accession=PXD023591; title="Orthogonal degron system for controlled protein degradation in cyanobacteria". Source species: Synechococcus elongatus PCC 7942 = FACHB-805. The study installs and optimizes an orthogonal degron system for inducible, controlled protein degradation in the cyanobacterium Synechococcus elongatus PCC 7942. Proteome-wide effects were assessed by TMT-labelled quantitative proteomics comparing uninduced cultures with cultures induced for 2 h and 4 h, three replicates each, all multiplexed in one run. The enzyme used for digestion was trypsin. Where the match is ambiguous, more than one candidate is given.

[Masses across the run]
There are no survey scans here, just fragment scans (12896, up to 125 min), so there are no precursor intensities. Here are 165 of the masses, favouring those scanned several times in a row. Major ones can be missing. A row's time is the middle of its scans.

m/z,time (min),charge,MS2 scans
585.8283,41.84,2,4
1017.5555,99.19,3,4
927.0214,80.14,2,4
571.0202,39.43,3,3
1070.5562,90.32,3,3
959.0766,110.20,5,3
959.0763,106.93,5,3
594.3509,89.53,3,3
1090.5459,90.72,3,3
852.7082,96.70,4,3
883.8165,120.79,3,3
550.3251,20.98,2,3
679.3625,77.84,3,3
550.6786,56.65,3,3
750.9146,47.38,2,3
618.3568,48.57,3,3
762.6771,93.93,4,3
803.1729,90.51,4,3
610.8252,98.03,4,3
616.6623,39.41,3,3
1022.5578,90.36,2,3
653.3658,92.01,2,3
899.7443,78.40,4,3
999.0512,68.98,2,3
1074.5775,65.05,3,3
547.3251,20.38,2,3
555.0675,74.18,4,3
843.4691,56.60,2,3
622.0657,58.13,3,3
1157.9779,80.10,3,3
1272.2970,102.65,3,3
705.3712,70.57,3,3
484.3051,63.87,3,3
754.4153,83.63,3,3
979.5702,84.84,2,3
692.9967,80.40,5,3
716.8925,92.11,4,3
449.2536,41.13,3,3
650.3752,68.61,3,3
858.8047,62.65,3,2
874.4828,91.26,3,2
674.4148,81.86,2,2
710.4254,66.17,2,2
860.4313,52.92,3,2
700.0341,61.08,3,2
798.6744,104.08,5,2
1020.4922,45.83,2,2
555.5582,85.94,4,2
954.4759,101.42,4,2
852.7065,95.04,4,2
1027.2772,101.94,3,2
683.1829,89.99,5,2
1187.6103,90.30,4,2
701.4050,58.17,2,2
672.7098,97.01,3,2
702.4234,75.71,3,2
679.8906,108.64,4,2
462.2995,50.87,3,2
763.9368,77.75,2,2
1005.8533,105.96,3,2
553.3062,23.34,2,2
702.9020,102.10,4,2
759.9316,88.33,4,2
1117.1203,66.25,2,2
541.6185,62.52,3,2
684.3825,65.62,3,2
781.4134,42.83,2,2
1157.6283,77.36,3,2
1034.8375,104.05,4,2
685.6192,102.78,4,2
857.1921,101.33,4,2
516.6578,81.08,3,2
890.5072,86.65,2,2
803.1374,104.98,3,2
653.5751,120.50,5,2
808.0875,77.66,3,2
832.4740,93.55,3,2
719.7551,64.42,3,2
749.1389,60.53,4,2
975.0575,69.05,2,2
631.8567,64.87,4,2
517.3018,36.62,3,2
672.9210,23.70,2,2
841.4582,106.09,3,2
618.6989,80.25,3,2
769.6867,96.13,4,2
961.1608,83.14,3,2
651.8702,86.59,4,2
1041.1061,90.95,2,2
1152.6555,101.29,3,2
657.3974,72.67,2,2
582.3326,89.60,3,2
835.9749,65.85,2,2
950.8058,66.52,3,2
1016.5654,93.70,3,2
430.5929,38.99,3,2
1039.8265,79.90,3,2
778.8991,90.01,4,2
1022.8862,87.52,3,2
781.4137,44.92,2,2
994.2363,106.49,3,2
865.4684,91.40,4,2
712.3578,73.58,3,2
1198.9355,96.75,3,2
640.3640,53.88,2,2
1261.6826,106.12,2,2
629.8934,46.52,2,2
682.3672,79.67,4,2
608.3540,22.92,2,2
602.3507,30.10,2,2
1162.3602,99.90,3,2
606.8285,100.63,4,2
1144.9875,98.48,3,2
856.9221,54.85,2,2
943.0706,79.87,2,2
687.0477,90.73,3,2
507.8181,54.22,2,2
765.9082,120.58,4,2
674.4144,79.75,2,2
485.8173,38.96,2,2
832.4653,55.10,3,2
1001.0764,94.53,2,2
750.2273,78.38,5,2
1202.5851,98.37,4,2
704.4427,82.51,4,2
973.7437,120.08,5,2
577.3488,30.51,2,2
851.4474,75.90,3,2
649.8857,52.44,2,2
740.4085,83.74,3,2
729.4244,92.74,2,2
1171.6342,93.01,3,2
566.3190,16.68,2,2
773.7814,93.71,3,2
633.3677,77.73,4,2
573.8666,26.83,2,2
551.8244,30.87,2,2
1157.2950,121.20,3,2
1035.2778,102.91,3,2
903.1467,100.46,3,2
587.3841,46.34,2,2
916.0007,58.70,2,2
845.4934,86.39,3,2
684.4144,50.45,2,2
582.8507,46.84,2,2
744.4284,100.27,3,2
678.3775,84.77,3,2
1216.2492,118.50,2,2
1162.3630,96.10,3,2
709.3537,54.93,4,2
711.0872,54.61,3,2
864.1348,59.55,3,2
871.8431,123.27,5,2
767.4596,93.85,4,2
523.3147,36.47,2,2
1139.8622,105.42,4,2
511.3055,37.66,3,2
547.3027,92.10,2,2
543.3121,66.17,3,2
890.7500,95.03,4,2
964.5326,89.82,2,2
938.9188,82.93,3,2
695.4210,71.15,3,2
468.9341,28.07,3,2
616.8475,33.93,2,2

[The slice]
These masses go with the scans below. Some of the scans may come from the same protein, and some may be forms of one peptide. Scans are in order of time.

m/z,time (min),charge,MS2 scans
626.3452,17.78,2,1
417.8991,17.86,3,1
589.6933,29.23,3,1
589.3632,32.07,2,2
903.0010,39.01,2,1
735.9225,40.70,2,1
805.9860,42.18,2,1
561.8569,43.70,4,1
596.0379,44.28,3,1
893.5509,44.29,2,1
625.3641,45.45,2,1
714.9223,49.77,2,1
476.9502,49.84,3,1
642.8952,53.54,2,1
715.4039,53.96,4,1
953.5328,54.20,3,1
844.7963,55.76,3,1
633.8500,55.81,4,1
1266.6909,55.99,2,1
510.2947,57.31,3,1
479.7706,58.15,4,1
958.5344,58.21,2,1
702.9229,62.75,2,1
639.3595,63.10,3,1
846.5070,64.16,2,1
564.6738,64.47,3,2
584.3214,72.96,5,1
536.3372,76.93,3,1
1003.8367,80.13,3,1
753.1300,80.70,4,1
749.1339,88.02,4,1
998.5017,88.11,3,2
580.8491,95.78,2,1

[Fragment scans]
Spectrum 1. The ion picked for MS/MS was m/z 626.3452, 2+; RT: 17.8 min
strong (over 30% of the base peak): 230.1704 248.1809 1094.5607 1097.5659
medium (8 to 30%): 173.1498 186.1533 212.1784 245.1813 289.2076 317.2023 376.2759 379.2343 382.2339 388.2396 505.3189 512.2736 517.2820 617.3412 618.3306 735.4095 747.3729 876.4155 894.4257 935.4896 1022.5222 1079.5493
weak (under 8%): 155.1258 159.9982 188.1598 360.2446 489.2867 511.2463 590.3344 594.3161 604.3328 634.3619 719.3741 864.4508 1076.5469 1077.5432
Leading candidate: [TMT6plex]-SAETEEK[TMT6plex]
Match probability: 99%
Fragment annotation: 230.17 is intact tag | 289.21 is a1 | 317.20 is b1 | 360.24 is a2 | 376.28 is y1 | 388.24 is b2 | 489.29 is a3 | 505.32 is y2 | 517.28 is b3 | 590.33 is a4 | 617.34 is p-H2O^2+ | 618.33 is b4 | 634.36 is y3 | 719.37 is a5 | 735.41 is y4 | 747.37 is b5 | 864.45 is y5 | 876.42 is b6 | 935.49 is y6

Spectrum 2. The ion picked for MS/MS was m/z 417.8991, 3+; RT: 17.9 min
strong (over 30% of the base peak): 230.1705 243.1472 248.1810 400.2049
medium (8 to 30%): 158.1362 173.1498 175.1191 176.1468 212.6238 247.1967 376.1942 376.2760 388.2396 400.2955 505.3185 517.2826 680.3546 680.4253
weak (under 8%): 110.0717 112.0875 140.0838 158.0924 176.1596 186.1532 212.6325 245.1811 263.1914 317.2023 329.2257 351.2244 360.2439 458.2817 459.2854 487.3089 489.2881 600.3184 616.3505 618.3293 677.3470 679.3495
Same neutral mass as scan 1, at another charge and at about the same time. Shared peaks include scan 1's b1, b2, b3, b4, y1 and y2.
Leading candidate: [TMT6plex]-SAETEEK[TMT6plex]
Match probability: 99%
Fragment annotation: 230.17 is intact tag | 317.20 is b1 | 360.24 is a2 | 376.28 is y1 | 388.24 is b2 | 487.31 is y2-H2O | 489.29 is a3 | 505.32 is y2 | 517.28 is b3 | 600.32 is b4-H2O | 616.35 is y3-H2O | 618.33 is b4

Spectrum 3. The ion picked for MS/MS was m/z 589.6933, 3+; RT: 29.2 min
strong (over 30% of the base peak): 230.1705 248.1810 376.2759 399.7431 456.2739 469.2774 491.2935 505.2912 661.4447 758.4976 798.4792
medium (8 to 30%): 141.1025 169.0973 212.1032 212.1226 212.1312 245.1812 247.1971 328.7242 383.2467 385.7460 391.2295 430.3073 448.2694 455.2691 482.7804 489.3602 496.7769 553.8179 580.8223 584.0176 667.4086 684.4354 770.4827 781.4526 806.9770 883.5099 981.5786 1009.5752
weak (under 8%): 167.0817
Leading candidate: [TMT6plex]-RIGQNPNPATIK[TMT6plex]
Match probability: 99%
Fragment annotation: 141.10 is int(PA-CO) | 169.10 is int(PA) | 212.10 is int(NP) | 230.17 is intact tag | 245.18 is y2^2+ | 376.28 is y1 | 391.23 is b5-NH3^2+ | 399.74 is b5^2+ | 448.27 is b6^2+ | 489.36 is y2 | 496.78 is b7-NH3^2+ | 505.29 is b7^2+ | 553.82 is b8^2+ | 580.82 is b9-NH3^2+ | 584.02 is p-NH3^3+ | 661.44 is y4 | 667.41 is b4-NH3 | 684.44 is b4 | 758.50 is y5 | 770.48 is a5 | 781.45 is b5-NH3 | 798.48 is b5 | 981.58 is a7 | 1009.58 is b7

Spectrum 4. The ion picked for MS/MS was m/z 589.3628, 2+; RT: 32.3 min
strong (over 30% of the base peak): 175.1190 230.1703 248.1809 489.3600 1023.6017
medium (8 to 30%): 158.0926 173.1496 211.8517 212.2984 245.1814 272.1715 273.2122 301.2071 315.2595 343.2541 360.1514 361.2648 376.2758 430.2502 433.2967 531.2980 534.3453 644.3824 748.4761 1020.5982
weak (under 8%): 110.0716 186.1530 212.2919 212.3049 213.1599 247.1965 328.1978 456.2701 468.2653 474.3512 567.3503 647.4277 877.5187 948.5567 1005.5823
Leading candidate: [TMT6plex]-AETLTGK[TMT6plex]
Match probability: 99%
Fragment annotation: 230.17 is intact tag | 273.21 is a1 | 301.21 is b1 | 376.28 is y1 | 430.25 is b2 | 433.30 is y2 | 531.30 is b3 | 534.35 is y3 | 644.38 is b4 | 647.43 is y4 | 748.48 is y5 | 877.52 is y6

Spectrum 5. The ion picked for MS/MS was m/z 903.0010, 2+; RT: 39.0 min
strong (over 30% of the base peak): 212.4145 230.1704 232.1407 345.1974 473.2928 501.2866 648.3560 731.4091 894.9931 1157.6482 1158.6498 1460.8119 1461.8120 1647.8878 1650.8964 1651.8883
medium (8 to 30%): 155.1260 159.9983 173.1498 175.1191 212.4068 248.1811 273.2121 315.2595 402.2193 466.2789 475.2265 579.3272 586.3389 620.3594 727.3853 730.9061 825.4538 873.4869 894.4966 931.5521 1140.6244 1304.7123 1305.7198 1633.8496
Leading candidate: [TMT6plex]-DGVFPEK[TMT6plex]VNEGR
Match probability: 99%
Fragment annotation: 175.12 is y1 | 230.17 is intact tag | 232.14 is y2 | 345.20 is b1 | 402.22 is b2 | 466.28 is y6^2+ | 473.29 is a3 | 475.23 is y4 | 501.29 is b3 | 579.33 is y8^2+ | 620.36 is a4 | 648.36 is b4 | 730.91 is y11^2+ | 894.50 is p-NH3^2+ | 931.55 is y6 | 1140.62 is y8-NH3 | 1157.65 is y8 | 1158.65 is y8 iso1 | 1304.71 is y9 | 1460.81 is y11 | 1461.81 is y11 iso1

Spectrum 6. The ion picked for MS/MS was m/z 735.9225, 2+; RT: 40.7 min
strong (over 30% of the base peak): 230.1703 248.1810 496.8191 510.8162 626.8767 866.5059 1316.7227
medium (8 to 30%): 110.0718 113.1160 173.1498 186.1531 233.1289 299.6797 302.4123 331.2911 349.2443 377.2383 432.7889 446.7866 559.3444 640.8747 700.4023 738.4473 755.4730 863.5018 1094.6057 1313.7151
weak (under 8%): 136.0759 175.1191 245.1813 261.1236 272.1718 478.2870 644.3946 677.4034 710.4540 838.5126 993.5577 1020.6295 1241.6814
Leading candidate: [TMT6plex]-FTGK[TMT6plex]QPYTA
Match probability: 99%
Fragment annotation: 136.08 is immonium Y | 230.17 is intact tag | 349.24 is a1 | 377.24 is b1 | 446.79 is b4^2+ | 478.29 is b2 | 510.82 is b5^2+ | 559.34 is b6^2+ | 640.87 is b7^2+ | 644.39 is int(TGK[TMT6plex]Q) | 993.56 is y7 | 1020.63 is b5 | 1094.61 is y8

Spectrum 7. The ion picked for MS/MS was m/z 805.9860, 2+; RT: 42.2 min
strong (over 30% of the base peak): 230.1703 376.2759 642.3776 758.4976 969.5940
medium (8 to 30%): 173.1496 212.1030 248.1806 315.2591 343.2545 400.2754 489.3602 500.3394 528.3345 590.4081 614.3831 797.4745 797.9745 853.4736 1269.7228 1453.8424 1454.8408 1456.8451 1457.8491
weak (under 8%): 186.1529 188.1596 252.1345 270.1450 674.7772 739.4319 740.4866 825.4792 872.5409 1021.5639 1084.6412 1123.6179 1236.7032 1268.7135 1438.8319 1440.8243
Against scan 3, the neutral mass is about 156.10 Da lighter. The peaks in common include that scan's y1, y2 and y5. Moved by the same mass: scan 3's b4 to 528.33 (b3 here), b5 to 642.38 (b4 here), b7 to 853.47 (b6 here).
Leading candidate: [TMT6plex]-IGQNPNPATIK[TMT6plex]
Match probability: 99%
Fragment annotation: 212.10 is int(NP) | 230.17 is intact tag | 252.13 is int(PAT-H2O) | 270.15 is int(PAT) | 315.26 is a1 | 343.25 is b1 | 376.28 is y1 | 400.28 is b2 | 489.36 is y2 | 500.34 is a3 | 528.33 is b3 | 590.41 is y3 | 614.38 is a4 | 642.38 is b4 | 739.43 is b5 | 740.49 is y5-H2O | 758.50 is y5 | 797.47 is p-NH3^2+ | 797.97 is p-NH3^2+ iso1 | 825.48 is a6 | 853.47 is b6 | 872.54 is y6 | 969.59 is y7 | 1021.56 is b8 | 1268.71 is y10

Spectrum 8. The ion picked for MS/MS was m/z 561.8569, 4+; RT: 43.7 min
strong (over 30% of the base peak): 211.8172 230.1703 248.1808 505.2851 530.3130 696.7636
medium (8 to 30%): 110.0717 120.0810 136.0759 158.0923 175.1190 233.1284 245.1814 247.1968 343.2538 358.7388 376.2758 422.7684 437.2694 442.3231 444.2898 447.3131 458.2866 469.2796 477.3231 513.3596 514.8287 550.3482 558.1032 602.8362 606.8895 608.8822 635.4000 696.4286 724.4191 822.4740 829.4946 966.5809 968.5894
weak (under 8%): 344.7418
Leading candidate: [TMT6plex]-K[TMT6plex]EQALALGTQLRTK[TMT6plex]
Match probability: 99%
Fragment annotation: 230.17 is intact tag | 358.74 is b2^2+ | 376.28 is y1 | 422.77 is b3^2+ | 458.29 is b4^2+ | 477.32 is y2 | 514.83 is b5^2+ | 550.35 is b6^2+ | 606.89 is b7^2+ | 608.88 is y9^2+ | 635.40 is b8^2+ | 829.49 is y13^2+

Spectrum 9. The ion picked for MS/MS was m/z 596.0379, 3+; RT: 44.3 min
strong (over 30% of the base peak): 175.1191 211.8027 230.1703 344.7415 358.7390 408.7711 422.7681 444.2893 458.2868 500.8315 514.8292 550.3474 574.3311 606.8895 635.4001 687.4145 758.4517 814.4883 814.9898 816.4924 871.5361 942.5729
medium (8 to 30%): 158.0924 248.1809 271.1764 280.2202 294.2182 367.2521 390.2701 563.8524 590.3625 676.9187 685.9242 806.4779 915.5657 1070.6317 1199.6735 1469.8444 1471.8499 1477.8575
Compared with scan 8, the neutral mass is about 458.31 Da lighter. The peaks in common include that scan's b2^2+, b3^2+, b4^2+, b5^2+, b6^2+, b7^2+ and b8^2+.
Leading candidate: [TMT6plex]-K[TMT6plex]EQALALGTQLR
Match probability: 99%
Fragment annotation: 158.09 is y1-NH3 | 175.12 is y1 | 230.17 is intact tag | 271.18 is y2-NH3 | 294.22 is b1^2+ | 358.74 is b2^2+ | 422.77 is b3^2+ | 458.29 is b4^2+ | 514.83 is b5^2+ | 550.35 is b6^2+ | 574.33 is y5 | 590.36 is p-NH3^3+ | 606.89 is b7^2+ | 635.40 is b8^2+ | 676.92 is b9-H2O^2+ | 685.92 is b9^2+ | 687.41 is y6 | 758.45 is y7 | 871.54 is y8 | 915.57 is b4 | 942.57 is y9 | 1070.63 is y10 | 1199.67 is y11

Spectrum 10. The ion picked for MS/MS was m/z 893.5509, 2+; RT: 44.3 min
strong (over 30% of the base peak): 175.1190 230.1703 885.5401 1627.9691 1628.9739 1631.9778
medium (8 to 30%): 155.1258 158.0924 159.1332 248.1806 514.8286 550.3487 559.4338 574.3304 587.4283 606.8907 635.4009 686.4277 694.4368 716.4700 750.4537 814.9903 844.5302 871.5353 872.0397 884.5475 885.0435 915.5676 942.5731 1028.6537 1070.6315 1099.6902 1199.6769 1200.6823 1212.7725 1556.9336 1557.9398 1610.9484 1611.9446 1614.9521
The same neutral mass as scan 9, in a different charge state and at about the same time. The peaks in common include scan 9's b7^2+, b8^2+, y1, y5, y8, y9, y10 and y11.
Leading candidate: [TMT6plex]-K[TMT6plex]EQALALGTQLR
Match probability: 99%
Fragment annotation: 158.09 is y1-NH3 | 175.12 is y1 | 230.17 is intact tag | 550.35 is b6^2+ | 559.43 is a1 | 574.33 is y5 | 587.43 is b1 | 606.89 is b7^2+ | 635.40 is b8^2+ | 716.47 is b2 | 844.53 is b3 | 871.54 is y8 | 884.55 is p-H2O^2+ | 885.04 is p-NH3^2+ | 885.54 is p-NH3^2+ iso1 | 915.57 is b4 | 942.57 is y9 | 1028.65 is b5 | 1070.63 is y10 | 1099.69 is b6 | 1199.68 is y11 | 1200.68 is y11 iso1 | 1212.77 is b7

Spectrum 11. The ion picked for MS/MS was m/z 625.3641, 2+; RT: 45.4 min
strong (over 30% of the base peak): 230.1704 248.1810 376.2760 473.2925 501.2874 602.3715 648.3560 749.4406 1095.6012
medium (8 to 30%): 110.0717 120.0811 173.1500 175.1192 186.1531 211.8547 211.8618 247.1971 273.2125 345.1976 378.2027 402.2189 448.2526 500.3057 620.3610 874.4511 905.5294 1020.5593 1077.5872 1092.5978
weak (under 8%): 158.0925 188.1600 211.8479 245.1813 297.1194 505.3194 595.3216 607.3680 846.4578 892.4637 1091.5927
Against scan 5, the neutral mass is about 555.27 Da lighter. The peaks in common include scan 5's b1, b2, b3 and b4. Moved by the same mass: scan 5's y6 to 376.28 (y1 here), y8 to 602.37 (y3 here), y9 to 749.44 (y4 here), y11 to 905.53 (y6 here).
Leading candidate: [TMT6plex]-DGVFPEK[TMT6plex]
Match probability: 99%
Fragment annotation: 120.08 is immonium F | 230.17 is intact tag | 345.20 is b1 | 376.28 is y1 | 402.22 is b2 | 473.29 is a3 | 501.29 is b3 | 505.32 is y2 | 602.37 is y3 | 620.36 is a4 | 648.36 is b4 | 749.44 is y4 | 846.46 is a6 | 874.45 is b6 | 905.53 is y6

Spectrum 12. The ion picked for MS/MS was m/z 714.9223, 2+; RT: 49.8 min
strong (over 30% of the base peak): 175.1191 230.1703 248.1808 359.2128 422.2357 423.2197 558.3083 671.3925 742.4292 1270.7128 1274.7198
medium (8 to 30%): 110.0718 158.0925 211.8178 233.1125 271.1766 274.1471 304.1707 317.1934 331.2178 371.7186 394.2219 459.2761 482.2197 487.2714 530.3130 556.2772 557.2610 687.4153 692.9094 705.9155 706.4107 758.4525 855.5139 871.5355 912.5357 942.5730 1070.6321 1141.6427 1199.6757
Compared with scan 10, this peptide measures about 357.26 Da lighter. Recurring here: that scan's y1, y8, y9 and y10. Shifted by that mass: scan 10's b2 to 359.21 (b1 here), b3 to 487.27 (b2 here), b4 to 558.31 (b3 here), b5 to 671.39 (b4 here), b6 to 742.43 (b5 here).
Leading candidate: [TMT6plex]-EQALALGTQLR
Match probability: 99%
Fragment annotation: 158.09 is y1-NH3 | 175.12 is y1 | 230.17 is intact tag | 271.18 is y2-NH3 | 331.22 is a1 | 359.21 is b1 | 459.28 is a2 | 487.27 is b2 | 530.31 is a3 | 558.31 is b3 | 671.39 is b4 | 687.42 is y6 | 705.92 is p-H2O^2+ | 706.41 is p-NH3^2+ | 742.43 is b5 | 758.45 is y7 | 855.51 is b6 | 871.54 is y8 | 912.54 is b7 | 942.57 is y9 | 1070.63 is y10 | 1141.64 is b9

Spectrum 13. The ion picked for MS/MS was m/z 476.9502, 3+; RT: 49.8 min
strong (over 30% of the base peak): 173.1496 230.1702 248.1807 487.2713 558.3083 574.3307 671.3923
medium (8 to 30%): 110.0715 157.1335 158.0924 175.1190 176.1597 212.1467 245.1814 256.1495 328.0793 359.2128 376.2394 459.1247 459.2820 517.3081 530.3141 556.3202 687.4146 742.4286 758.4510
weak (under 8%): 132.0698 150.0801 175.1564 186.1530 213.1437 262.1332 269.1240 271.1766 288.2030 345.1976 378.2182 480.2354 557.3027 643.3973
The same neutral mass as scan 12, at another charge and at about the same time. Shared peaks include scan 12's b1, b2, b3, b4, b5, y1, y6 and y7.
Leading candidate: [TMT6plex]-EQALALGTQLR
Match probability: 99%
Fragment annotation: 158.09 is y1-NH3 | 175.12 is y1 | 230.17 is intact tag | 271.18 is y2-NH3 | 288.20 is y2 | 359.21 is b1 | 487.27 is b2 | 517.31 is y4 | 530.31 is a3 | 556.32 is y5-H2O | 557.30 is y5-NH3 | 558.31 is b3 | 574.33 is y5 | 643.40 is a4 | 671.39 is b4 | 687.41 is y6 | 742.43 is b5 | 758.45 is y7

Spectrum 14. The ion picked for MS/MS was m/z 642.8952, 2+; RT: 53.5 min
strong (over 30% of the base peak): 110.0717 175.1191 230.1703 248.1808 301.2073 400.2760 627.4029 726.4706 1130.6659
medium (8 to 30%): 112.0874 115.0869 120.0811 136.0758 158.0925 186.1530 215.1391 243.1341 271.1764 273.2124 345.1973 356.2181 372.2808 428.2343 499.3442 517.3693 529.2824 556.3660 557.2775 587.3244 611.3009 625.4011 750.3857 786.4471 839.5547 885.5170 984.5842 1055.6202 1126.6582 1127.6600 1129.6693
Leading candidate: [TMT6plex]-AVVGAVLVGDR
Match probability: 99%
Fragment annotation: 112.09 is immonium R-NH3 | 158.09 is y1-NH3 | 175.12 is y1 | 230.17 is intact tag | 273.21 is a1 | 301.21 is b1 | 372.28 is a2 | 400.28 is b2 | 499.34 is b3 | 556.37 is b4 | 627.40 is b5 | 726.47 is b6 | 786.45 is y8 | 839.55 is b7 | 885.52 is y9 | 984.58 is y10

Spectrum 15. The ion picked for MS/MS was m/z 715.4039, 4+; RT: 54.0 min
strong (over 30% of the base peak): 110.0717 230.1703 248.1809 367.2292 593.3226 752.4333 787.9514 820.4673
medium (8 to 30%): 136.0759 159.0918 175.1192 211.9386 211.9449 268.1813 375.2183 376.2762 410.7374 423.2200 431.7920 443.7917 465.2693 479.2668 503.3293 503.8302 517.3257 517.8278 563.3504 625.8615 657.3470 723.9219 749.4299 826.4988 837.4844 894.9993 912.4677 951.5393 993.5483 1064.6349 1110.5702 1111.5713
Leading candidate: [TMT6plex]-HPVWAHLDVAGPVWSDK[TMT6plex]EK[TMT6plex]
Match probability: 99%
Fragment annotation: 110.07 is immonium H | 159.09 is immonium W | 230.17 is intact tag | 367.23 is b1 | 375.22 is b4^2+ | 376.28 is y1 | 410.74 is b5^2+ | 431.79 is y3^2+ | 479.27 is b6^2+ | 563.35 is b3 | 593.32 is b8^2+ | 625.86 is y6^2+ | 723.92 is y8^2+ | 749.43 is b4 | 752.43 is y9^2+ | 787.95 is y10^2+ | 820.47 is b5 | 837.48 is y11^2+ | 895.00 is y12^2+ | 951.54 is y13^2+ | 1064.63 is y5

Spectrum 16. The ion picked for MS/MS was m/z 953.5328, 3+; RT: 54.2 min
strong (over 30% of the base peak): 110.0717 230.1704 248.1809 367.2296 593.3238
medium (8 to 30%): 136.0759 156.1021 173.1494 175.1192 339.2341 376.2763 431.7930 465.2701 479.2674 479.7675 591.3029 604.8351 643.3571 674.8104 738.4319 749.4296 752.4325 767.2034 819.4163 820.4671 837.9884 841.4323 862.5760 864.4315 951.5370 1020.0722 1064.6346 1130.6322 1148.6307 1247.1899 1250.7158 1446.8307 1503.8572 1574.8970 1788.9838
Same neutral mass as scan 15, in a different charge state and at about the same time. Recurring here: that scan's b5, b6^2+, b8^2+, y1, y3^2+, y5, y9^2+ and y13^2+.
Leading candidate: [TMT6plex]-HPVWAHLDVAGPVWSDK[TMT6plex]EK[TMT6plex]
Match probability: 99%
Fragment annotation: 110.07 is immonium H | 230.17 is intact tag | 339.23 is a1 | 367.23 is b1 | 376.28 is y1 | 431.79 is y3^2+ | 479.27 is b6^2+ | 479.77 is b6^2+ iso1 | 591.30 is int(PVWAH) | 593.32 is b8^2+ | 749.43 is b4 | 752.43 is y9^2+ | 820.47 is b5 | 862.58 is y3 | 951.54 is y13^2+ | 1020.07 is y14^2+ | 1064.63 is y5 | 1148.63 is y16^2+ | 1250.72 is y6 | 1446.83 is y8 | 1503.86 is y9 | 1574.90 is y10 | 1788.98 is y12

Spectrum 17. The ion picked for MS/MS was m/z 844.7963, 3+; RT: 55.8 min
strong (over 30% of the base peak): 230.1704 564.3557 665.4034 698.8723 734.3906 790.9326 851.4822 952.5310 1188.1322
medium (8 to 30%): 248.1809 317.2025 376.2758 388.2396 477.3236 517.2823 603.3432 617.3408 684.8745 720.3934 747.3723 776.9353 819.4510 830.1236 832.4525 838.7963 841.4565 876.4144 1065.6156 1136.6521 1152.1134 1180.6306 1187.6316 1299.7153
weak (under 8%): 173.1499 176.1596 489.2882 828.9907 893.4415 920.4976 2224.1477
Relative to scan 1, the neutral mass is about 1280.69 Da heavier. Shared peaks include that scan's b1, b2, b3, b5, b6 and y1.
Leading candidate: [TMT6plex]-SAETEEK[TMT6plex]YAITWTSTK[TMT6plex]
Match probability: 99%
Fragment annotation: 230.17 is intact tag | 317.20 is b1 | 376.28 is y1 | 388.24 is b2 | 477.32 is y2 | 489.29 is a3 | 517.28 is b3 | 564.36 is y3 | 617.34 is b7^2+ | 665.40 is y4 | 698.87 is b8^2+ | 734.39 is b9^2+ | 747.37 is b5 | 790.93 is b10^2+ | 828.99 is y10^2+ | 832.45 is b11-H2O^2+ | 838.80 is p-H2O^3+ | 841.46 is b11^2+ | 851.48 is y5 | 876.41 is b6 | 952.53 is y6 | 1065.62 is y7 | 1136.65 is y8 | 1299.72 is y9

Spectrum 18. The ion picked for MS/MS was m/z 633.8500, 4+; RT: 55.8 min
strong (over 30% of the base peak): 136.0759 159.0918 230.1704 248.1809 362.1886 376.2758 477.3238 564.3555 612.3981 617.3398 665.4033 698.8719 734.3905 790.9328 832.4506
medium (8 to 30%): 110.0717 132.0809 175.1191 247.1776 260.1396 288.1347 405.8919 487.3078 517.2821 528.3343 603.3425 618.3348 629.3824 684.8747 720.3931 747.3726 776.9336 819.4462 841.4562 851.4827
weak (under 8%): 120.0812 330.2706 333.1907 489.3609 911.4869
Same neutral mass as scan 17, at another charge and at about the same time. The peaks in common include that scan's b9^2+, b10^2+, b11^2+, y1, y2, y3, y4 and y5.
Leading candidate: [TMT6plex]-SAETEEK[TMT6plex]YAITWTSTK[TMT6plex]
Match probability: 99%
Fragment annotation: 136.08 is immonium Y | 159.09 is immonium W | 230.17 is intact tag | 260.14 is int(TW-CO) | 288.13 is int(TW) | 376.28 is y1 | 477.32 is y2 | 487.31 is int(EK[TMT6plex]) | 517.28 is b3 | 564.36 is y3 | 617.34 is b7^2+ | 618.33 is b4 | 665.40 is y4 | 698.87 is b8^2+ | 734.39 is b9^2+ | 747.37 is b5 | 790.93 is b10^2+ | 832.45 is b11-H2O^2+ | 841.46 is b11^2+ | 851.48 is y5

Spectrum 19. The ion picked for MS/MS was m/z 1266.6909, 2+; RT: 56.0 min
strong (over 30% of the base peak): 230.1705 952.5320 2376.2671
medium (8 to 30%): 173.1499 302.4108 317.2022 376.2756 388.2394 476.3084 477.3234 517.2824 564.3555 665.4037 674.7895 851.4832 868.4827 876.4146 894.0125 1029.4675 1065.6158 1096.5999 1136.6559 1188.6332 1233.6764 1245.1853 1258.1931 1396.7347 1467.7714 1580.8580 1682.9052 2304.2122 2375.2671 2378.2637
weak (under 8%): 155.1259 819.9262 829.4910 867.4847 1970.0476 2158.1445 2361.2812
Same neutral mass as scan 17, in a different charge state and at about the same time. Shared peaks include that scan's y1, y2, y3, y4, y5, y6, y7 and y8.
Leading candidate: [TMT6plex]-SAETEEK[TMT6plex]YAITWTSTK[TMT6plex]
Match probability: 99%
Fragment annotation: 230.17 is intact tag | 317.20 is b1 | 376.28 is y1 | 388.24 is b2 | 477.32 is y2 | 517.28 is b3 | 564.36 is y3 | 665.40 is y4 | 851.48 is y5 | 876.41 is b6 | 952.53 is y6 | 1065.62 is y7 | 1136.66 is y8 | 1233.68 is b7 | 1396.73 is b8 | 1467.77 is b9 | 1580.86 is b10

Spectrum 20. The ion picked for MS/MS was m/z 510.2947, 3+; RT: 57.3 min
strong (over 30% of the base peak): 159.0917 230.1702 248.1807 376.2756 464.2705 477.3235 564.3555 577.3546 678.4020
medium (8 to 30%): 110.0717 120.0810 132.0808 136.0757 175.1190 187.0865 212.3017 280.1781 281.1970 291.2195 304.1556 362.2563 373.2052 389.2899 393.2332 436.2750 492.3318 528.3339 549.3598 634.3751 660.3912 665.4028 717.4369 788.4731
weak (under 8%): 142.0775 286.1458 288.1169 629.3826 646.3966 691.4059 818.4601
Relative to scan 17, this peptide measures about 1003.50 Da lighter. Shared peaks include that scan's y1, y2, y3 and y4.
Leading candidate: [TMT6plex]-YAITWTSTK[TMT6plex]
Match probability: 99%
Fragment annotation: 136.08 is immonium Y | 159.09 is immonium W | 230.17 is intact tag | 376.28 is y1 | 393.23 is b1 | 436.28 is a2 | 464.27 is b2 | 477.32 is y2 | 549.36 is a3 | 564.36 is y3 | 577.35 is b3 | 660.39 is b4-H2O | 665.40 is y4 | 678.40 is b4

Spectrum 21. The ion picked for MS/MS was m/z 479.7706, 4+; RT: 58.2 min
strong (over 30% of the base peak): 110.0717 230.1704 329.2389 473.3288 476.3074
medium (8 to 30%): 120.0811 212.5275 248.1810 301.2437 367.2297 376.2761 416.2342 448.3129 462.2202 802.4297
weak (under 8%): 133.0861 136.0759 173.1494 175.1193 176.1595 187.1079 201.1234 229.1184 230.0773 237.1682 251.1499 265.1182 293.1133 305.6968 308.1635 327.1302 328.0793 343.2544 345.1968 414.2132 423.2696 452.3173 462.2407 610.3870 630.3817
Leading candidate: [TMT6plex]-VFPGGDVEYLHPK[TMT6plex]
Match probability: 99%
Fragment annotation: 110.07 is immonium H | 120.08 is immonium F | 136.08 is immonium Y | 201.12 is int(VE-CO) | 229.12 is int(VE) | 230.08 is int(GGD) | 230.17 is intact tag | 237.17 is y2^2+ | 251.15 is int(LH) | 265.12 is int(EY-CO) | 293.11 is int(EY) | 301.24 is a1 | 305.70 is y3^2+ | 327.13 is int(PGGD) | 329.24 is b1 | 376.28 is y1 | 414.21 is int(YLH) | 448.31 is a2 | 473.33 is y2 | 476.31 is b2 | 610.39 is y3 | 630.38 is b4 | 802.43 is b6

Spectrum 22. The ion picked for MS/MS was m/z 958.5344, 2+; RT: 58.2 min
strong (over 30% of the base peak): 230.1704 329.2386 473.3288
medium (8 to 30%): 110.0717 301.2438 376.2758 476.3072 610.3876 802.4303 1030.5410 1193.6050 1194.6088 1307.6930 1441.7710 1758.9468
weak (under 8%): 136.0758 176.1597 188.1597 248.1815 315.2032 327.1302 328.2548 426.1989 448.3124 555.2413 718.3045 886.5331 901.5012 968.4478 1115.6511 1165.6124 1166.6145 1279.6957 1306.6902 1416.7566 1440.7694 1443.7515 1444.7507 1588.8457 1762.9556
The same neutral mass as scan 21, at another charge and at about the same time. The peaks in common include scan 21's b1, b2, b6, y1, y2 and y3.
Leading candidate: [TMT6plex]-VFPGGDVEYLHPK[TMT6plex]
Match probability: 99%
Fragment annotation: 110.07 is immonium H | 136.08 is immonium Y | 230.17 is intact tag | 301.24 is a1 | 327.13 is int(PGGD) | 329.24 is b1 | 376.28 is y1 | 426.20 is int(PGGDV) | 448.31 is a2 | 473.33 is y2 | 476.31 is b2 | 555.24 is int(PGGDVE) | 610.39 is y3 | 802.43 is b6 | 886.53 is y5 | 901.50 is b7 | 1030.54 is b8 | 1165.61 is a9 | 1166.61 is a9 iso1 | 1193.61 is b9 | 1306.69 is b10 | 1440.77 is y11 | 1443.75 is b11

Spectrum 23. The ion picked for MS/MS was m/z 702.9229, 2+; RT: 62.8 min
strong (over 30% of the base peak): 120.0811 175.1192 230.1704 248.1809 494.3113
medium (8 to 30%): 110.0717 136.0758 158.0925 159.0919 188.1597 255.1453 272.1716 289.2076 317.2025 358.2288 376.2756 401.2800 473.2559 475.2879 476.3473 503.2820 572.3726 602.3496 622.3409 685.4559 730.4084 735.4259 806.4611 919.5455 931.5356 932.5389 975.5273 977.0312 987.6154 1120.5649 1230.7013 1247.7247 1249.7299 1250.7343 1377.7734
Leading candidate: [TMT6plex]-QTYIAILTPR
Match probability: 99%
Fragment annotation: 136.08 is immonium Y | 158.09 is y1-NH3 | 175.12 is y1 | 230.17 is intact tag | 255.15 is y2-NH3 | 272.17 is y2 | 358.23 is b1 | 622.34 is b3 | 735.43 is b4 | 806.46 is b5 | 919.55 is b6

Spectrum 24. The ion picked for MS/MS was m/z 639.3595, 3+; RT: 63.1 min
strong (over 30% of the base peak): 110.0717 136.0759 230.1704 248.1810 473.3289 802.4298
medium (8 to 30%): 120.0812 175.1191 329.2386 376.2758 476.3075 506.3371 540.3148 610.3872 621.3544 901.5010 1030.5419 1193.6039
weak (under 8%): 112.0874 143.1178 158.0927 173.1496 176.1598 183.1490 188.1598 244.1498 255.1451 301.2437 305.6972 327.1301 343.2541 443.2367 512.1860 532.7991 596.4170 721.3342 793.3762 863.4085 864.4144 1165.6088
The same neutral mass as scan 22, at another charge, but 5 min later. Shared peaks include that scan's b2, b6, b7, b8, b9, y1, y2 and y3.
Leading candidate: [TMT6plex]-VFPGGDVEYLHPK[TMT6plex]
Match probability: 99%
Fragment annotation: 110.07 is immonium H | 120.08 is immonium F | 136.08 is immonium Y | 230.17 is intact tag | 301.24 is a1 | 305.70 is y3^2+ | 327.13 is int(PGGD) | 329.24 is b1 | 376.28 is y1 | 473.33 is y2 | 476.31 is b2 | 610.39 is y3 | 802.43 is b6 | 901.50 is b7 | 1030.54 is b8 | 1165.61 is a9 | 1193.60 is b9

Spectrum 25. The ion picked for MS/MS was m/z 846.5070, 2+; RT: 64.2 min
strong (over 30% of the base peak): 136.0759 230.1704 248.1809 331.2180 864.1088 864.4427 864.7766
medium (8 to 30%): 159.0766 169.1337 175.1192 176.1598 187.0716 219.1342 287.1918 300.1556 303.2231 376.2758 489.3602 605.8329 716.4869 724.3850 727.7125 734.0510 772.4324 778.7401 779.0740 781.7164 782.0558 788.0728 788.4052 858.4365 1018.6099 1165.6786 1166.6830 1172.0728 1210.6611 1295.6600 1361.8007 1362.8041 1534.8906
Leading candidate: [TMT6plex]-TPVFGGSTGGLLK[TMT6plex]
Match probability: 99%
Fragment annotation: 230.17 is intact tag | 303.22 is a1 | 331.22 is b1 | 376.28 is y1 | 489.36 is y2 | 716.49 is y5 | 1018.61 is y9 | 1165.68 is y10 | 1166.68 is y10 iso1 | 1361.80 is y12

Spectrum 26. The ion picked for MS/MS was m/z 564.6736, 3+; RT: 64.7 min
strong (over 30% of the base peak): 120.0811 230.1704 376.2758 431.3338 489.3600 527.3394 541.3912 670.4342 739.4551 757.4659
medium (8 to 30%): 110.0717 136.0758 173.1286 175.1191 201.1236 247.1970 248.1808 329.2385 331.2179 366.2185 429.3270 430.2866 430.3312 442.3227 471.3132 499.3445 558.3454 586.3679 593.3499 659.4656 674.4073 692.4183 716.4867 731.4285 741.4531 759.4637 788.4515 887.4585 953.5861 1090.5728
Same neutral mass as scan 25, at another charge and at about the same time. Recurring here: scan 25's b1, y1, y2 and y5.
Leading candidate: [TMT6plex]-TPVFGGSTGGLLK[TMT6plex]
Match probability: 99%
Fragment annotation: 120.08 is immonium F | 230.17 is intact tag | 331.22 is b1 | 376.28 is y1 | 489.36 is y2 | 499.34 is a3 | 527.34 is b3 | 659.47 is y4 | 674.41 is b4 | 716.49 is y5 | 731.43 is b5 | 788.45 is b6 | 1090.57 is b10

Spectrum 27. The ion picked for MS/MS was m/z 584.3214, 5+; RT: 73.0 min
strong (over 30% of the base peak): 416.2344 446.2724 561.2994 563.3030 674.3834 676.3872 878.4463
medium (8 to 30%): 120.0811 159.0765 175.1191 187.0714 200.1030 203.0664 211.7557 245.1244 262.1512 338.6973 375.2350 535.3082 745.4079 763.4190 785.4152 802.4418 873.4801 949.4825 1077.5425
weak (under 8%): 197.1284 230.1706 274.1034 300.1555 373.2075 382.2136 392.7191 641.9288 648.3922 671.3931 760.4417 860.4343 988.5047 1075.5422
Leading candidate: [TMT6plex]-VFPGGDVEYLHPK[TMT6plex]DGVFPEK[TMT6plex]
Match probability: 60%
Not ruled out: [TMT6plex]-VGEQETRMRC[Carbamidomethyl]GLIGTGLLGTAIAER [10%]
Fragment annotation (first sequence): 120.08 is immonium F | 230.17 is intact tag | 763.42 is y16^3+ | 802.44 is b6
Likely also present: [TMT6plex]-GEFLSDAQLDALSR, 3+, precursor 584.31. Ions: 175.12 is y1 | 262.15 is y2 | 375.24 is y3 | 416.23 is b2 | 446.27 is y4 | 561.30 is y5 | 563.30 is b3 | 674.38 is y6 | 676.39 is b4 | 873.48 is y8 | 878.45 is b6 | 949.48 is b7 | 988.50 is y9 | 1075.54 is y10 | 1077.54 is b8

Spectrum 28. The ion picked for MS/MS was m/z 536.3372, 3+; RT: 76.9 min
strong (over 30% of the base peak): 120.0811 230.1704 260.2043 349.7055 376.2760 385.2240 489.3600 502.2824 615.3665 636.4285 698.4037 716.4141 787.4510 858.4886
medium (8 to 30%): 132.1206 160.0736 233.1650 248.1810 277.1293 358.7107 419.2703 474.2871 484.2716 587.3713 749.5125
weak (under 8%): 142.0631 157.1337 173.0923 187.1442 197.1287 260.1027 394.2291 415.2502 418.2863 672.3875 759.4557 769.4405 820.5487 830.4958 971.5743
Leading candidate: [TMT6plex]-AGGSITAALFLK[TMT6plex]
Match probability: 99%
Fragment annotation: 120.08 is immonium F | 173.09 is int(TA) | 230.17 is intact tag | 376.28 is y1 | 415.25 is b3 | 474.29 is a4 | 484.27 is b4-H2O | 489.36 is y2 | 502.28 is b4 | 587.37 is a5 | 615.37 is b5 | 636.43 is y3 | 698.40 is b6-H2O | 716.41 is b6 | 749.51 is y4 | 759.46 is a7 | 769.44 is b7-H2O | 787.45 is b7 | 820.55 is y5 | 830.50 is a8 | 858.49 is b8 | 971.57 is b9

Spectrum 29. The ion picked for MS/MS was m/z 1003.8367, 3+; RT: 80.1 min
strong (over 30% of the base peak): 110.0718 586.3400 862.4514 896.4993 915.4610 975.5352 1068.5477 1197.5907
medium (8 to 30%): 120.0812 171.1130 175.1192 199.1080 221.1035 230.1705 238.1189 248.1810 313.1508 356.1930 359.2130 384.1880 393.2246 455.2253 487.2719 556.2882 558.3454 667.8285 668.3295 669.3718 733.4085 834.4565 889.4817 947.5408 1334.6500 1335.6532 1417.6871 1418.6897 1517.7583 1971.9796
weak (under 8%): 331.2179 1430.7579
Leading candidate: [TMT6plex]-EQVFELPTGGAAVM[Oxidation]HEGDNLLYFAR
Match probability: 99%
Fragment annotation: 110.07 is immonium H | 120.08 is immonium F | 171.11 is int(AV) | 175.12 is y1 | 199.11 is int(PT) | 230.17 is intact tag | 313.15 is int(PTGG) | 331.22 is a1 | 359.21 is b1 | 384.19 is int(PTGGA) | 393.22 is y3 | 455.23 is int(PTGGAA) | 487.27 is b2 | 556.29 is y4 | 558.35 is a3 | 586.34 is b3 | 667.83 is y11^2+ | 668.33 is y11^2+ iso1 | 669.37 is y5 | 733.41 is b4 | 834.46 is a5 | 862.45 is b5 | 896.50 is y7 | 947.54 is a6 | 975.54 is b6 | 1068.55 is y9 | 1197.59 is y10 | 1334.65 is y11 | 1335.65 is y11 iso1 | 1417.69 is y12-CH4SO | 1418.69 is y12-CH4SO iso1

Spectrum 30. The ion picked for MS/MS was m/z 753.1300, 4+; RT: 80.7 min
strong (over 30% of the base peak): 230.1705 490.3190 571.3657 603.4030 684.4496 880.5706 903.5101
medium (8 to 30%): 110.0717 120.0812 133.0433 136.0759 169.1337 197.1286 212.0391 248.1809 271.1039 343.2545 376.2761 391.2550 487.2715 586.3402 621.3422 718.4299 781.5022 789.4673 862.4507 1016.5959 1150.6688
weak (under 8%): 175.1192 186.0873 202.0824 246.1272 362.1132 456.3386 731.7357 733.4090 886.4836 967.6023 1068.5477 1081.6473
The same neutral mass as scan 29, at another charge. The peaks in common include scan 29's b2, b3, b4, b5, y1 and y9.
Leading candidate: [TMT6plex]-EQVFELPTGGAAVM[Oxidation]HEGDNLLYFAR
Match probability: 90%
Fragment annotation: 110.07 is immonium H | 120.08 is immonium F | 136.08 is immonium Y | 175.12 is y1 | 230.17 is intact tag | 487.27 is b2 | 586.34 is b3 | 733.41 is b4 | 862.45 is b5 | 1068.55 is y9
Likely also present: [TMT6plex]-LIDIPVSNC[Carbamidomethyl]INADINK[TMT6plex], 3+, precursor 753.09. Ions: 376.28 is y1 | 456.34 is b2 | 490.32 is y2 | 571.37 is b3 | 603.40 is y3 | 684.45 is b4 | 718.43 is y4 | 781.50 is b5 | 789.47 is y5 | 880.57 is b6 | 903.51 is y6 | 967.60 is b7 | 1016.60 is y7 | 1081.65 is b8

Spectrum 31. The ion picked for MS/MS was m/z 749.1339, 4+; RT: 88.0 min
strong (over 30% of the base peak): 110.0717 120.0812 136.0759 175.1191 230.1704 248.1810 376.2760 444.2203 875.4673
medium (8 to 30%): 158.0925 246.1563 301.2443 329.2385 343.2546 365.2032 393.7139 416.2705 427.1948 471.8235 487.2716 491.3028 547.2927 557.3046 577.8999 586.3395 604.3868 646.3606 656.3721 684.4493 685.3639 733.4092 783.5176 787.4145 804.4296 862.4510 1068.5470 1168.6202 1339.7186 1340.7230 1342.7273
Against scan 29, the neutral mass is about 15.98 Da lighter. Recurring here: that scan's b2, b3, b4, b5, y1 and y9.
Leading candidate: [TMT6plex]-EQVFELPTGGAAVMHEGDNLLYFAR
Match probability: 90%
Fragment annotation: 110.07 is immonium H | 120.08 is immonium F | 136.08 is immonium Y | 158.09 is y1-NH3 | 175.12 is y1 | 230.17 is intact tag | 246.16 is y2 | 487.27 is b2 | 586.34 is b3 | 733.41 is b4 | 862.45 is b5 | 1068.55 is y9

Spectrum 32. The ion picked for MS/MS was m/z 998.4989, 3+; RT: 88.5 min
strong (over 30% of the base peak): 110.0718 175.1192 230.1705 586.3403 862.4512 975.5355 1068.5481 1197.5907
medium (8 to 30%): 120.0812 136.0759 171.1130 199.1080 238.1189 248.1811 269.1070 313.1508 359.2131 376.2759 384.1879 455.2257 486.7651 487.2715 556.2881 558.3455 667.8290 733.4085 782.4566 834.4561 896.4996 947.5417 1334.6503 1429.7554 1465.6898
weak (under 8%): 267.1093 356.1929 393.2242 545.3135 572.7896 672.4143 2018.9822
The same neutral mass as scan 31, in a different charge state and at about the same time. Recurring here: scan 31's b2, b3, b4, b5, y1 and y9.
Leading candidate: [TMT6plex]-EQVFELPTGGAAVMHEGDNLLYFAR
Match probability: 90%
Fragment annotation: 110.07 is immonium H | 120.08 is immonium F | 136.08 is immonium Y | 171.11 is int(AV) | 175.12 is y1 | 199.11 is int(PT) | 230.17 is intact tag | 267.11 is int(HE) | 269.11 is int(MH) | 313.15 is int(PTGG) | 359.21 is b1 | 384.19 is int(PTGGA) | 393.22 is y3 | 455.23 is int(PTGGAA) | 487.27 is b2 | 556.29 is y4 | 558.35 is a3 | 586.34 is b3 | 667.83 is y11^2+ | 733.41 is b4 | 782.46 is y6 | 834.46 is a5 | 862.45 is b5 | 896.50 is y7 | 947.54 is a6 | 975.54 is b6 | 1068.55 is y9 | 1197.59 is y10 | 1334.65 is y11 | 1429.76 is b12 | 1465.69 is y12 | 2018.98 is y19

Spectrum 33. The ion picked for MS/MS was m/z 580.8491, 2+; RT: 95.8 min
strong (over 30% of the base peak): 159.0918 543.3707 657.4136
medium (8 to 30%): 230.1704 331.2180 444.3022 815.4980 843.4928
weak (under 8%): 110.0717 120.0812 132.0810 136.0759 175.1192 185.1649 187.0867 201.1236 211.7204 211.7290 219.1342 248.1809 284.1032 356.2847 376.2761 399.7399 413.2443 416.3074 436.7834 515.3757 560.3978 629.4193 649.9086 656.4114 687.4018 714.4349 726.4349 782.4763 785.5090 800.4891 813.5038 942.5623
Leading candidate: [TMT6plex]-TLVNWVLS
Match probability: 98%
Fragment annotation: 159.09 is immonium W | 201.12 is y2-H2O | 219.13 is y2 | 230.17 is intact tag | 331.22 is b1 | 416.31 is a2 | 444.30 is b2 | 515.38 is a3 | 543.37 is b3 | 629.42 is a4 | 657.41 is b4 | 815.50 is a5 | 843.49 is b5 | 942.56 is b6

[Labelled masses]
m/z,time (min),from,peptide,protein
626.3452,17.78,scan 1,[TMT6plex]-SAETEEK[TMT6plex],psaD
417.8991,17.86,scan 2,[TMT6plex]-SAETEEK[TMT6plex],psaD
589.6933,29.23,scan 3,[TMT6plex]-RIGQNPNPATIK[TMT6plex],psaD
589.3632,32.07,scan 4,[TMT6plex]-AETLTGK[TMT6plex],psaD
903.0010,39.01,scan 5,[TMT6plex]-DGVFPEK[TMT6plex]VNEGR,psaD
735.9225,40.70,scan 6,[TMT6plex]-FTGK[TMT6plex]QPYTA,psaD
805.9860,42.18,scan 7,[TMT6plex]-IGQNPNPATIK[TMT6plex],psaD
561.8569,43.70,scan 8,[TMT6plex]-K[TMT6plex]EQALALGTQLRTK[TMT6plex],psaD
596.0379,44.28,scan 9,[TMT6plex]-K[TMT6plex]EQALALGTQLR,psaD
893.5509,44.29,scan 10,[TMT6plex]-K[TMT6plex]EQALALGTQLR,psaD
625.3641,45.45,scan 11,[TMT6plex]-DGVFPEK[TMT6plex],psaD
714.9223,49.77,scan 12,[TMT6plex]-EQALALGTQLR,psaD
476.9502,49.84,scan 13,[TMT6plex]-EQALALGTQLR,psaD
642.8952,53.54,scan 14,[TMT6plex]-AVVGAVLVGDR,CHRD domain-containing protein (Q31LN6)
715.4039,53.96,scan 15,[TMT6plex]-HPVWAHLDVAGPVWSDK[TMT6plex]EK[TMT6plex],pepA
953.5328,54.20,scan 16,[TMT6plex]-HPVWAHLDVAGPVWSDK[TMT6plex]EK[TMT6plex],pepA
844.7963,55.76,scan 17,[TMT6plex]-SAETEEK[TMT6plex]YAITWTSTK[TMT6plex],psaD
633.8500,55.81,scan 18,[TMT6plex]-SAETEEK[TMT6plex]YAITWTSTK[TMT6plex],psaD
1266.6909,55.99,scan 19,[TMT6plex]-SAETEEK[TMT6plex]YAITWTSTK[TMT6plex],psaD
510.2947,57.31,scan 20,[TMT6plex]-YAITWTSTK[TMT6plex],psaD
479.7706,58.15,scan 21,[TMT6plex]-VFPGGDVEYLHPK[TMT6plex],a variant or close relative of psaD
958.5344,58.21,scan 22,[TMT6plex]-VFPGGDVEYLHPK[TMT6plex],a variant or close relative of psaD
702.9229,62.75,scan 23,[TMT6plex]-QTYIAILTPR,CHRD domain-containing protein (Q31LN6)
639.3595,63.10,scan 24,[TMT6plex]-VFPGGDVEYLHPK[TMT6plex],a variant or close relative of psaD
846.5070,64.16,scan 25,[TMT6plex]-TPVFGGSTGGLLK[TMT6plex],psaD
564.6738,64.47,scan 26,[TMT6plex]-TPVFGGSTGGLLK[TMT6plex],psaD
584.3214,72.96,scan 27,[TMT6plex]-VFPGGDVEYLHPK[TMT6plex]DGVFPEK[TMT6plex] (uncertain),"a variant or close relative of psaD, if the peptide is right"
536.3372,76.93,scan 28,[TMT6plex]-AGGSITAALFLK[TMT6plex],pepA
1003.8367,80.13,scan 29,[TMT6plex]-EQVFELPTGGAAVM[Oxidation]HEGDNLLYFAR,psaD
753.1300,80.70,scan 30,[TMT6plex]-EQVFELPTGGAAVM[Oxidation]HEGDNLLYFAR,psaD
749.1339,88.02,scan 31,[TMT6plex]-EQVFELPTGGAAVMHEGDNLLYFAR,psaD
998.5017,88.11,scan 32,[TMT6plex]-EQVFELPTGGAAVMHEGDNLLYFAR,psaD
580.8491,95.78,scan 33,[TMT6plex]-TLVNWVLS,pepA

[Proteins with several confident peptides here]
- Scans 1, 2, 3, 4, 5, 6, 7, 8, 9, 10, 11, 12, 13, 17, 18, 19, 20, 21, 22, 24, 25, 26, 29, 30, 31 and 32: 15 peptides of Photosystem I reaction center subunit II (psaD, P23076) or of its close relatives. Scan 27 may belong here too.
- Scans 14 and 23: 2 peptides of CHRD domain-containing protein (Synpcc7942_2003, Q31LN6). These scans cover residues 101-110 and 123-133 of its 237 residues.
- Scans 15, 16, 28 and 33: 3 peptides of Probable cytosol aminopeptidase (pepA, O06865). These scans cover residues 431-442, 447-465 and 479-486 of its 486 residues.